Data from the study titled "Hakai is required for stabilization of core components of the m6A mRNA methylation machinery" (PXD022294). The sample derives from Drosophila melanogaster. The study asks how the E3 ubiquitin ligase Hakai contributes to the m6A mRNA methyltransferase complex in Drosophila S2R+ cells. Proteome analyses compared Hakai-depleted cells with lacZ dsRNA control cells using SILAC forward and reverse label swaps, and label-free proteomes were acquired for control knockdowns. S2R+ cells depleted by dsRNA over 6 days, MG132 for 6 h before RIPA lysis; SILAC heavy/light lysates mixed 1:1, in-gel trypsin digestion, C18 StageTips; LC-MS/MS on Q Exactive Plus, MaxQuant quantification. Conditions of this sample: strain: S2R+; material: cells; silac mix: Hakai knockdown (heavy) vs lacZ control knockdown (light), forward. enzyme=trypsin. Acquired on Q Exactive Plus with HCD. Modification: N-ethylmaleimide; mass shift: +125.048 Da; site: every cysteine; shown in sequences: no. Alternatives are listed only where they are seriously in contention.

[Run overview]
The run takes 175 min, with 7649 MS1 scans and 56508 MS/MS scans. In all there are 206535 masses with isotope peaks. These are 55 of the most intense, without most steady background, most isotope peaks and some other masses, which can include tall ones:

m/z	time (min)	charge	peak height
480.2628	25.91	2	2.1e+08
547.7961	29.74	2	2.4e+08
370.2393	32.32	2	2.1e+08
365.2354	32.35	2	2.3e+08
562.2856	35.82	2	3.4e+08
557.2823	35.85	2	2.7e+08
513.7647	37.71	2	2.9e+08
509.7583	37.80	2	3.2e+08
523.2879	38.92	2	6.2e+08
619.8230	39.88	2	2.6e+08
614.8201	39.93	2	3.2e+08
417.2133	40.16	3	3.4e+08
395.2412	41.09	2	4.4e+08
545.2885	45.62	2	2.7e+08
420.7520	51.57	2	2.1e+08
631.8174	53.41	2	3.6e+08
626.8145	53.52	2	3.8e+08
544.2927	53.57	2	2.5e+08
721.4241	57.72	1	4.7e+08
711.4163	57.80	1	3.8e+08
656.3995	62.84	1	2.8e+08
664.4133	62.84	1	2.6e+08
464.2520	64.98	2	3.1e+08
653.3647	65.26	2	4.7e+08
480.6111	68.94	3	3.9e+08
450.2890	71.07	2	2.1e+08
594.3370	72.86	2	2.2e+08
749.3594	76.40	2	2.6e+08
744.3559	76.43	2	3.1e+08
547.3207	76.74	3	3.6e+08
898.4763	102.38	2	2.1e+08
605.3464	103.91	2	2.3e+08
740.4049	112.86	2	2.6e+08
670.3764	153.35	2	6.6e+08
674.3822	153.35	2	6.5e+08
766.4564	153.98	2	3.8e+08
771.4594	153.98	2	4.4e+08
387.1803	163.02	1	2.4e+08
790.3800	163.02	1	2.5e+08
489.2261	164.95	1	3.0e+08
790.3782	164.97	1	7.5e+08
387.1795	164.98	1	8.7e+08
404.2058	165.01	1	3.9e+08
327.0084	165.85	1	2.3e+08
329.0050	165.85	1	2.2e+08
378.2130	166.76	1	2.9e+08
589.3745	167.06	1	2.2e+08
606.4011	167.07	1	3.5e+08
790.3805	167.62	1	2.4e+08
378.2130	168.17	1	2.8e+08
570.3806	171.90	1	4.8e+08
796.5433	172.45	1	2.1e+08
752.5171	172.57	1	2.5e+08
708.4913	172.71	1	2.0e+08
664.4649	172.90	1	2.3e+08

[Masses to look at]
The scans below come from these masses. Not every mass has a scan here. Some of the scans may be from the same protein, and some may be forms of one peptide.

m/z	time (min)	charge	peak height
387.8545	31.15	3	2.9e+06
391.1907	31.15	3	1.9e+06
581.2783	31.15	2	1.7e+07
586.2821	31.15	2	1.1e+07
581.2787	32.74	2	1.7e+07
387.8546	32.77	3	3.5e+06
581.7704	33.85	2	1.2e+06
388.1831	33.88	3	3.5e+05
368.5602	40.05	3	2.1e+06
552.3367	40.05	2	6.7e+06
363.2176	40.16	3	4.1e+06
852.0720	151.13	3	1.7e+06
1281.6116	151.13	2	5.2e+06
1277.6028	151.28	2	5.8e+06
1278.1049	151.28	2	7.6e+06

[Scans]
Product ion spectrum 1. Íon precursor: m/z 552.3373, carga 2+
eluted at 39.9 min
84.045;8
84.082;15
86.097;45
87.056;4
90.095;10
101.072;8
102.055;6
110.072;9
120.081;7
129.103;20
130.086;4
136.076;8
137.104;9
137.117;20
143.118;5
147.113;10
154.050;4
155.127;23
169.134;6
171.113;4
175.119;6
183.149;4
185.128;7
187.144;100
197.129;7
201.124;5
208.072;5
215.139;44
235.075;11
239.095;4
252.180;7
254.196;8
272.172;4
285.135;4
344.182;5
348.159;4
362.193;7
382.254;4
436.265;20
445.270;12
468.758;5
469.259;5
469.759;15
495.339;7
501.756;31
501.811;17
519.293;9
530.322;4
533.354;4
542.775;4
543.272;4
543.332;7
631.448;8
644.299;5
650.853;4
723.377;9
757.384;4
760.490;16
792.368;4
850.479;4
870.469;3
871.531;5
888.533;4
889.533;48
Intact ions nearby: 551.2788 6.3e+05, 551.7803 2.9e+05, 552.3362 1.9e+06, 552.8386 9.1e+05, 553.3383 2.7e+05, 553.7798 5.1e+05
Peptide call: TLEEK[Label:13C(6)15N(2)]LQVK[Label:13C(6)15N(2)] [0.99]
Protein: Lysine--tRNA ligase (LysRS, Q8SXM8)
Identified fragments: a2+ 187.144, y7+ 889.533, immonium L/I 86.097, b2+ 215.139, y1+ 155.127, y7-H2O++ 436.265, y1-H2O+ 137.117, y8++ 501.811, y6+ 760.490, y7++ 445.270, y5+ 631.448, y2+ 254.196, immonium E-H2O 84.045, immonium Q 101.072, prec-H2O++ 543.332, b2-H2O+ 197.129, y4+ 495.339, immonium E 102.055, b3+ 344.182, y3+ 382.254, b7+ 850.479

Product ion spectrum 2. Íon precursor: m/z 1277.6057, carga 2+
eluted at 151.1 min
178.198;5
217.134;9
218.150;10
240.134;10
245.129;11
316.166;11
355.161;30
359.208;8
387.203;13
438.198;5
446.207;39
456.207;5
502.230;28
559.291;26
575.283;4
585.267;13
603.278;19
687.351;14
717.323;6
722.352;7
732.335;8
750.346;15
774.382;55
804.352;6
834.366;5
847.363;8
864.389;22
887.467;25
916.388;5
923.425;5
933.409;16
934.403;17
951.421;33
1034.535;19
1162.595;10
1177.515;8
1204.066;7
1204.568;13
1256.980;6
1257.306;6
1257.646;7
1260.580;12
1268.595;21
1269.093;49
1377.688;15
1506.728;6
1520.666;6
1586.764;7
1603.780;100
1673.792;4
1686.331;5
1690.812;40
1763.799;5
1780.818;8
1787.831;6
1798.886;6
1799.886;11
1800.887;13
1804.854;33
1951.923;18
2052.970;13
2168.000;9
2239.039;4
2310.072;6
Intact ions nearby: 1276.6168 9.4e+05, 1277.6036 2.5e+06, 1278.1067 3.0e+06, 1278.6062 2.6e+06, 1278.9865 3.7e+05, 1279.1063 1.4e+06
Peptide call: FPAADTFNSPETNQFLSQLCAK [0.99]
Protein: Lysine--tRNA ligase (LysRS, Q8SXM8)
Identified fragments: y13+ 1603.780, y6+ 774.382, prec-NH3++ 1269.093, y14+ 1690.812, y3+ 446.207, b9+ 951.421, y15+ 1804.854, internal PAAD 355.161, b5+ 502.230, y4+ 559.291, y7+ 887.467, b8+ 864.389, prec-H2O++ 1268.595, b6+ 603.278, y8+ 1034.535, y16+ 1951.923, b9-NH3+ 934.403, b9-H2O+ 933.409, y11+ 1377.688, b7+ 750.346, y5+ 687.351, y17+ 2052.970, b4+ 387.203, y21++ isotope 1204.568, b6-H2O+ 585.267, b2+ 245.129, b3+ 316.166, y2+ 218.150, internal PAA 240.134, y9+ 1162.595, y18+ 2168.000, a2+ 217.134, b11+ 1177.515, b16+ 1780.818, b8-NH3+ 847.363, b7-H2O+ 732.335, a4+ 359.208, y21++ 1204.066, a7+ 722.352, y13-NH3+ 1586.764, internal PETNQF 717.323, b14+ 1520.666, y20+ 2310.072, y12+ 1506.728, y15-NH3+ 1787.831, b16-NH3+ 1763.799, a9+ 923.425, internal PAADT 456.207, a6+ 575.283, y19+ 2239.039, y14-NH3+ 1673.792

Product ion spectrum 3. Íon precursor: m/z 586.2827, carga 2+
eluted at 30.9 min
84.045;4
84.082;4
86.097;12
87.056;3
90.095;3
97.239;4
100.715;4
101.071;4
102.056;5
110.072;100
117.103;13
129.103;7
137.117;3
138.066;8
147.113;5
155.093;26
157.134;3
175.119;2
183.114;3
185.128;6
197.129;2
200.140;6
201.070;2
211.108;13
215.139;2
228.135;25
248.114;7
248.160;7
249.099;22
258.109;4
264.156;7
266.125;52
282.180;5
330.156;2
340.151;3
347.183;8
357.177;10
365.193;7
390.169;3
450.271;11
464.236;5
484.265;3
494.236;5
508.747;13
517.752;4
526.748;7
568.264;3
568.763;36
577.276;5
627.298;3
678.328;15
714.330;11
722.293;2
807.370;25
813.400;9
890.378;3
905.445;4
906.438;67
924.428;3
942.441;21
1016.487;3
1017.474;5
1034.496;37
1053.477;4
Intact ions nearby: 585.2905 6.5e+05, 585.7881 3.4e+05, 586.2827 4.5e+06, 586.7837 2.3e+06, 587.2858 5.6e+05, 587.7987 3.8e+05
Peptide call: HQVECPAPR[Label:13C(6)15N(4)] [0.99]
Protein: Lysine--tRNA ligase (LysRS, Q8SXM8)
Identified fragments: immonium H 110.072, y7+ 906.438, b2+ 266.125, y8+ 1034.496, y6+ 807.370, internal QV 228.135, b2-NH3+ 249.099, y5+ 678.328, y8-H2O++ 508.747, y4+ 450.271, internal QVE 357.177, b3-H2O+ 347.183, b3+ 365.193, b2-H2O+ 248.114, y1+ 185.128, internal QV-CO 200.140, y2+ 282.180, prec-H2O++ 577.276, b4+ 494.236, immonium E 102.056, y8-NH3+ 1017.474, immonium Q 101.071, immonium E-H2O 84.045, y8++ 517.752, y8-H2O+ 1016.487, b7+ 890.378, b5+ 722.293

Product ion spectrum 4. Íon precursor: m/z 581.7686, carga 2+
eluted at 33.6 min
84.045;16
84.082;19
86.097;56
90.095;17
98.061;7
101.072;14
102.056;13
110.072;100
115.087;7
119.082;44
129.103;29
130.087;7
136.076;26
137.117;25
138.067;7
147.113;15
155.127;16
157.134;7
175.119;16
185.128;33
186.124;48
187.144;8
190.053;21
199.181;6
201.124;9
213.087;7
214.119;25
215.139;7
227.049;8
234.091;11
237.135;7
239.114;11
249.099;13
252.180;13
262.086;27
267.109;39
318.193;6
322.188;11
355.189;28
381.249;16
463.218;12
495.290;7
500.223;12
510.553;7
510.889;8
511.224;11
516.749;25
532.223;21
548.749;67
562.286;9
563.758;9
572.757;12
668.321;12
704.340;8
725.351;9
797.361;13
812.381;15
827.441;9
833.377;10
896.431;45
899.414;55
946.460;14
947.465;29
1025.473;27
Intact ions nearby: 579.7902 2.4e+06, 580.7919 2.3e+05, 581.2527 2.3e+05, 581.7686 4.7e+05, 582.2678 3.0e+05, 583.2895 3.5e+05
Peptide call: HQ[Deamidated]VECPAPR [0.99]
Protein: Lysine--tRNA ligase (LysRS, Q8SXM8)
Identified fragments: immonium H 110.072, y7+ 896.431, b2+ 267.109, y8+ 1025.473, immonium E-H2O 84.045, y1+ 175.119, immonium E 102.056, b2-H2O+ 249.099, y6+ 797.361, y5+ 668.321, a2+ 239.114

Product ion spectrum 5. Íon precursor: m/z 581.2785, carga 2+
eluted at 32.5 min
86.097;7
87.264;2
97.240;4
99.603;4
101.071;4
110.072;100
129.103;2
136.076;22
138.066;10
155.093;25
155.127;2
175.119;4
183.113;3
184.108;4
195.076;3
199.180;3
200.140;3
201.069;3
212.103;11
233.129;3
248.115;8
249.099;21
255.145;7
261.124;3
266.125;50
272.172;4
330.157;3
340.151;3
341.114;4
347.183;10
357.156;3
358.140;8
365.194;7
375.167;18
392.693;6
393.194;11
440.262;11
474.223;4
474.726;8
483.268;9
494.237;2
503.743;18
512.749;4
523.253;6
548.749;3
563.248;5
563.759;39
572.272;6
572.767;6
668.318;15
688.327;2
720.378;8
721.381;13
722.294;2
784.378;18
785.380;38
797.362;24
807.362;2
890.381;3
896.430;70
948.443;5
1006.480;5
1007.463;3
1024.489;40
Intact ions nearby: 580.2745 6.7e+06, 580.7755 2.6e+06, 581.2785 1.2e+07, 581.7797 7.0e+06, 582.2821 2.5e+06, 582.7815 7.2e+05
Compared with scan 4, this peptide measures about 0.98 Da lighter. The peaks in common include that scan's y1+, y5+, y6+ and y7+. Moved by the same mass: that scan's b2+ to 266.125, y8+ to 1024.489.
Peptide call: HQVECPAPR [0.99]
Protein: Lysine--tRNA ligase (LysRS, Q8SXM8)
Identified fragments: immonium H 110.072, y7+ 896.430, b2+ 266.125, y8+ 1024.489, y6+ 797.362, b2-NH3+ 249.099, y8-H2O++ 503.743, y5+ 668.318, y4+ 440.262, b3-H2O+ 347.183, b2-H2O+ 248.115, y2-NH3+ 255.145, b3+ 365.194, prec-NH3++ 572.767, prec-H2O++ 572.272, y8-H2O+ 1006.480, immonium Q 101.071, y2+ 272.172, y8++ 512.749, y1+ 175.119, y8-NH3+ 1007.463, b7+ 890.381, b5+ 722.294, b4+ 494.237

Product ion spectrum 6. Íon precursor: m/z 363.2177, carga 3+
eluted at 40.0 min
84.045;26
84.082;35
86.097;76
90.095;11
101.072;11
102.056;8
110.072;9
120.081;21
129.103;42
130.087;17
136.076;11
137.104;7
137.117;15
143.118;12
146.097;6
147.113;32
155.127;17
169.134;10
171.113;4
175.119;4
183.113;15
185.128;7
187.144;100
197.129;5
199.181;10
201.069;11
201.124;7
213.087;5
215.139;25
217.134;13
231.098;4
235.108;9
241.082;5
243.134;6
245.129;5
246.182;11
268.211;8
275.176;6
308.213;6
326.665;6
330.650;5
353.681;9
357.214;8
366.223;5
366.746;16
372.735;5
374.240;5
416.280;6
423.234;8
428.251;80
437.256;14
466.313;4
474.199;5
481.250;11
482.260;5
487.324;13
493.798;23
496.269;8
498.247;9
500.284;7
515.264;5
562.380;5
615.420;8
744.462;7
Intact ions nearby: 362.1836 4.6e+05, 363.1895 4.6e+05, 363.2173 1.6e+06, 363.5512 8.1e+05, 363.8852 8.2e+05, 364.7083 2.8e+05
Relative to scan 1, the neutral mass is about 16.03 Da lighter. Shared peaks include scan 1's b2+. Moved by the same mass, divided by the ion's charge: scan 1's y5+ to 615.420, y6+ to 744.462, y7++ to 437.256, y8++ to 493.798.
Peptide call: TLEEKLQVK [0.99]
Protein: Lysine--tRNA ligase (LysRS, Q8SXM8)
Identified fragments: a2+ 187.144, y7-H2O++ 428.251, immonium L/I 86.097, y1-H2O+ 129.103, immonium K-NH3 84.082, y1+ 147.113, immonium E-H2O 84.045, b2+ 215.139, y8++ 493.798, y1-NH3+ 130.087, y7++ 437.256, y4+ 487.324, y2+ 246.182, immonium Q 101.072, prec-H2O+++ 357.214, immonium E 102.056, y5+ 615.420, y6+ 744.462, y5++ 308.213, internal LE 243.134, y6++ 372.735, y3+ 374.240, b2-H2O+ 197.129

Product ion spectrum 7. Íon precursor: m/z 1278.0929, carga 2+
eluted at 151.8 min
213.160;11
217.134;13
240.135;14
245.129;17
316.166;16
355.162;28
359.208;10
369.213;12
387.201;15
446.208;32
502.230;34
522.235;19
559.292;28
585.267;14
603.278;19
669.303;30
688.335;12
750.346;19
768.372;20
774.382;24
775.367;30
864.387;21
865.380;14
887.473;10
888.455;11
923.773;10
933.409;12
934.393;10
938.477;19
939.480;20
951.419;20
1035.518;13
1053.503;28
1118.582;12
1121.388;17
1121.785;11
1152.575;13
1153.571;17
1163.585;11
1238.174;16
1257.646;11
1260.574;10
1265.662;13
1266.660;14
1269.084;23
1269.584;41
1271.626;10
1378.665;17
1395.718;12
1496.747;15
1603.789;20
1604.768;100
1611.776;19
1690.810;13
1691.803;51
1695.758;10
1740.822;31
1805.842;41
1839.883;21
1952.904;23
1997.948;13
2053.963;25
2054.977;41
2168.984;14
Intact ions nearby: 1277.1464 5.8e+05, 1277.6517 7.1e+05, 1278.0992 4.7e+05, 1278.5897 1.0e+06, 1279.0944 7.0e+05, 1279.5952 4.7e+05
Against scan 2, this peptide measures about 0.97 Da heavier. Recurring here: scan 2's b4+, b5+, b6+, b7+, b8+, b9+, y3+ and y4+. Shifted by that mass: that scan's y5+ to 688.335, y6+ to 775.367, y7+ to 888.455, y8+ to 1035.518, y9+ to 1163.585.
Peptide call: FPAADTFNSPETNQFLSQ[Deamidated]LCAK [0.99]
Protein: Lysine--tRNA ligase (LysRS, Q8SXM8)
Identified fragments: y13+ 1604.768, y14+ 1691.803, prec-NH3++ 1269.584, y15+ 1805.842, y17+ isotope 2054.977, b5+ 502.230, y3+ 446.208, y6+ 775.367, internal PAAD 355.162, y4+ 559.292, y17+ 2053.963, prec-H2O++ 1269.084, y16+ 1952.904, b8+ 864.387, b9+ 951.419, b7+ 750.346, b6+ 603.278, y11+ 1378.665, b2+ 245.129, b3+ 316.166, b4+ 387.201, b6-H2O+ 585.267, internal PAA 240.135, y18+ 2168.984, y8+ 1035.518, a2+ 217.134, y5+ 688.335, b9-H2O+ 933.409, y7+ 888.455, y9+ 1163.585, a4+ 359.208, b9-NH3+ 934.393

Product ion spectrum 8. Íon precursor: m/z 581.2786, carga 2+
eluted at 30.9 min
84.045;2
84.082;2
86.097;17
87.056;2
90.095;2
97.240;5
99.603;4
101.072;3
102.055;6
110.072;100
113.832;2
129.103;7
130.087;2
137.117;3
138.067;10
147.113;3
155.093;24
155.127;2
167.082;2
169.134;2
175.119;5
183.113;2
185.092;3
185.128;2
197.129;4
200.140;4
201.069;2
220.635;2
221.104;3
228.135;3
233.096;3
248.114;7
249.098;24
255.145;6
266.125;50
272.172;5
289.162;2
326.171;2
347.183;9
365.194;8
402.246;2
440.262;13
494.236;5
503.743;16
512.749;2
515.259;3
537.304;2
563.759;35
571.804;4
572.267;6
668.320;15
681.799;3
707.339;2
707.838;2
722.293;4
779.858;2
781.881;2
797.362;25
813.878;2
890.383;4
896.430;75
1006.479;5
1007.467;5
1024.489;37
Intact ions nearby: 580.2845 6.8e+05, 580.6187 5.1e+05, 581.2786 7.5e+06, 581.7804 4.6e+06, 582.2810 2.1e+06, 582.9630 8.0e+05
The same precursor as scan 5, but 2 min earlier. The peaks in common include scan 5's y1+, y2+, y4+, y5+, y6+, y7+, y8+ and y8++.
Peptide call: HQVECPAPR [0.99]
Protein: Lysine--tRNA ligase (LysRS, Q8SXM8)
Identified fragments: immonium H 110.072, y7+ 896.430, b2+ 266.125, y8+ 1024.489, y6+ 797.362, b2-NH3+ 249.098, y8-H2O++ 503.743, y5+ 668.320, y4+ 440.262, b3-H2O+ 347.183, b3+ 365.194, b2-H2O+ 248.114, immonium E 102.055, y2-NH3+ 255.145, prec-H2O++ 572.267, y1+ 175.119, y8-NH3+ 1007.467, b4+ 494.236, y8-H2O+ 1006.479, y2+ 272.172, b7+ 890.383, internal QV-CO 200.140, b5+ 722.293, immonium Q 101.072, internal QV 228.135, y8++ 512.749, immonium E-H2O 84.045, y4++ 220.635

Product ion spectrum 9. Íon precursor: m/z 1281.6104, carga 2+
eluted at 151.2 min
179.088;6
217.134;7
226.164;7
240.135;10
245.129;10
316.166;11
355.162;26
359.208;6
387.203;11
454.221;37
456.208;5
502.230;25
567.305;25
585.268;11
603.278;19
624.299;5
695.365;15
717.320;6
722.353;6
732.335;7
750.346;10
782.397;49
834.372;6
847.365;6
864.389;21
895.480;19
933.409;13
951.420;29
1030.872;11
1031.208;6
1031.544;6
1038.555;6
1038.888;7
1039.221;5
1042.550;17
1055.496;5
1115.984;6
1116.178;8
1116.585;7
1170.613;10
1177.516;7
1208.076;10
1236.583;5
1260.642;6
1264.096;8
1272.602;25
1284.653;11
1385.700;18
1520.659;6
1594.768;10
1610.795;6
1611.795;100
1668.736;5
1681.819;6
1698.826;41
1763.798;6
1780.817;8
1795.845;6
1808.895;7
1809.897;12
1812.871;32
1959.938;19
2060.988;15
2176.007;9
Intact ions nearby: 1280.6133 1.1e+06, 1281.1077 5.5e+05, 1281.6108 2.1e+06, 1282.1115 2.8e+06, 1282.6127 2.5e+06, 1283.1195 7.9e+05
Against scan 2, the neutral mass is about 8.01 Da heavier. Recurring here: scan 2's b5+, b6+, b7+, b8+, b9+, b11+, b14+ and b16+. Moved by the same mass: scan 2's y2+ to 226.164, y3+ to 454.221, y4+ to 567.305, y5+ to 695.365, y6+ to 782.397.
Peptide call: FPAADTFNSPETNQFLSQLCAK[Label:13C(6)15N(2)] [0.99]
Protein: Lysine--tRNA ligase (LysRS, Q8SXM8)
Identified fragments: y13+ 1611.795, y6+ 782.397, y14+ 1698.826, y3+ 454.221, y15+ 1812.871, b9+ 951.420, internal PAAD 355.162, b5+ 502.230, y4+ 567.305, prec-H2O++ 1272.602, b8+ 864.389, b6+ 603.278, y16+ 1959.938, y7+ 895.480, y11+ 1385.700, y8+ 1042.550, y17+ 2060.988, y5+ 695.365, b9-H2O+ 933.409, y10+ 1284.653, b6-H2O+ 585.268, b3+ 316.166, b4+ 387.203, b2+ 245.129, b7+ 750.346, y9+ 1170.613, internal PAA 240.135, y13-NH3+ 1594.768, y21++ 1208.076, y18+ 2176.007, b16+ 1780.817, a2+ 217.134, b11+ 1177.516, b7-H2O+ 732.335, y2+ 226.164, b8-NH3+ 847.365, a4+ 359.208, a7+ 722.353, internal PETNQF 717.320, y15-NH3+ 1795.845, b14+ 1520.659, b16-NH3+ 1763.798, internal PAADT 456.208

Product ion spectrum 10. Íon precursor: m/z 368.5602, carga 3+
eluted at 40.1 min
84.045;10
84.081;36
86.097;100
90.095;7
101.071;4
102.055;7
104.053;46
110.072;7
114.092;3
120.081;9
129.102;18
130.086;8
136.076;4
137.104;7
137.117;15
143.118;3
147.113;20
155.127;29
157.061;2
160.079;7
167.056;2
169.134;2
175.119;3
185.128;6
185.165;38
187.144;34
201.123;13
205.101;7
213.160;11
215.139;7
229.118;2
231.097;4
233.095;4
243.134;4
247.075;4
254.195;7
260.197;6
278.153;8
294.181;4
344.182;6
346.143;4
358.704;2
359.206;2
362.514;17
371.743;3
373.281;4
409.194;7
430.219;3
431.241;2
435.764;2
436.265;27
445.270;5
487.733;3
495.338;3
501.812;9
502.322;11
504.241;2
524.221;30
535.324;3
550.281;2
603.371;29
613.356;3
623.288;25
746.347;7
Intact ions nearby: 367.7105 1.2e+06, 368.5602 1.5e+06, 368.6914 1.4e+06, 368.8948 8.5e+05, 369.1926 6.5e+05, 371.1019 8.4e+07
Same neutral mass as scan 1, at another charge and at about the same time. Shared peaks include that scan's b2+, b3+, y1+, y2+, y4+, y7++ and y8++.
Peptide call: TLEEK[Label:13C(6)15N(2)]LQVK[Label:13C(6)15N(2)] [0.99]
Protein: Lysine--tRNA ligase (LysRS, Q8SXM8)
Identified fragments: immonium L/I 86.097, a2+ 187.144, y1+ 155.127, y7-H2O++ 436.265, y1-H2O+ 137.117, immonium E-H2O 84.045, y8++ 501.812, immonium E 102.055, y2+ 254.195, b2+ 215.139, b3+ 344.182, y7++ 445.270, immonium Q 101.071, y6-H2O++ 371.743, y4+ 495.338

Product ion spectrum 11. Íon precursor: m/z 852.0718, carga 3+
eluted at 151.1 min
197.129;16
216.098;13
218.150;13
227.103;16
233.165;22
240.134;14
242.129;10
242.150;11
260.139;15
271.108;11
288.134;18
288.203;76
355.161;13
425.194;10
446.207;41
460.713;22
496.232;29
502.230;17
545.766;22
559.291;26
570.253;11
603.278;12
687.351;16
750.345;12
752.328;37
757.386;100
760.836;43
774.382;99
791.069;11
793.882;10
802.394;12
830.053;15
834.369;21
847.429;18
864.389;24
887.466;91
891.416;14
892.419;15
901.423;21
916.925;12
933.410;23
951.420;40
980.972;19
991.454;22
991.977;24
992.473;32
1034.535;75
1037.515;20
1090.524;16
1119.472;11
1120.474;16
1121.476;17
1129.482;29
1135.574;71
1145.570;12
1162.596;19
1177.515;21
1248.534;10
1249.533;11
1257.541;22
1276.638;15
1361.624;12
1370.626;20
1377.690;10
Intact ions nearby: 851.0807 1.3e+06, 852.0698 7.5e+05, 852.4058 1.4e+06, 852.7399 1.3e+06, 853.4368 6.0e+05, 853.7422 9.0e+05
Same neutral mass as scan 2, in a different charge state and at about the same time. Recurring here: that scan's y3+, y4+, y5+, y6+, y7+, y8+, y9+ and y11+.
Peptide call: FPAADTFNSPETNQFLSQLCAK [0.98]
Protein: Lysine--tRNA ligase (LysRS, Q8SXM8)
Identified fragments: y6+ 774.382, y7+ 887.466, y8+ 1034.535, y3+ 446.207, b9+ 951.420, y4+ 559.291, b8+ 864.389, b9-H2O+ 933.410, b11+ 1177.515, y9+ 1162.596, b5+ 502.230, y5+ 687.351, y10+ 1276.638, internal PAA 240.134, y2+ 218.150, internal PAAD 355.161, b6+ 603.278, y9-NH3+ 1145.570, y13++ 802.394, b7+ 750.345, internal PETNQ 570.253, y11+ 1377.690, y13-NH3++ 793.882

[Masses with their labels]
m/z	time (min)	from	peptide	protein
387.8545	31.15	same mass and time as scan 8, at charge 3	HQVECPAPR	LysRS
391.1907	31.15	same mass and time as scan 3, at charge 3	HQVECPAPR[Label:13C(6)15N(4)]	LysRS
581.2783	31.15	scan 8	HQVECPAPR	LysRS
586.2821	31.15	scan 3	HQVECPAPR[Label:13C(6)15N(4)]	LysRS
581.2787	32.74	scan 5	HQVECPAPR	LysRS
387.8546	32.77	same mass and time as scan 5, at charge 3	HQVECPAPR	LysRS
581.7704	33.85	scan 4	HQ[Deamidated]VECPAPR	LysRS
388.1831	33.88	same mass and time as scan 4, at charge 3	HQ[Deamidated]VECPAPR	LysRS
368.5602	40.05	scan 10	TLEEK[Label:13C(6)15N(2)]LQVK[Label:13C(6)15N(2)]	LysRS
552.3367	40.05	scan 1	TLEEK[Label:13C(6)15N(2)]LQVK[Label:13C(6)15N(2)]	LysRS
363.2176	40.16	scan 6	TLEEKLQVK	LysRS
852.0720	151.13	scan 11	FPAADTFNSPETNQFLSQLCAK	LysRS
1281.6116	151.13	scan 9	FPAADTFNSPETNQFLSQLCAK[Label:13C(6)15N(2)]	LysRS
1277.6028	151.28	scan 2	FPAADTFNSPETNQFLSQLCAK	LysRS
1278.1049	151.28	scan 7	FPAADTFNSPETNQFLSQ[Deamidated]LCAK	LysRS

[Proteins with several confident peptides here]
- Scans 1, 2, 3, 4, 5, 6, 7, 8, 9, 10 and 11: 3 peptides of Lysine--tRNA ligase (LysRS, Q8SXM8). These scans cover residues 382-421 of its 574 residues.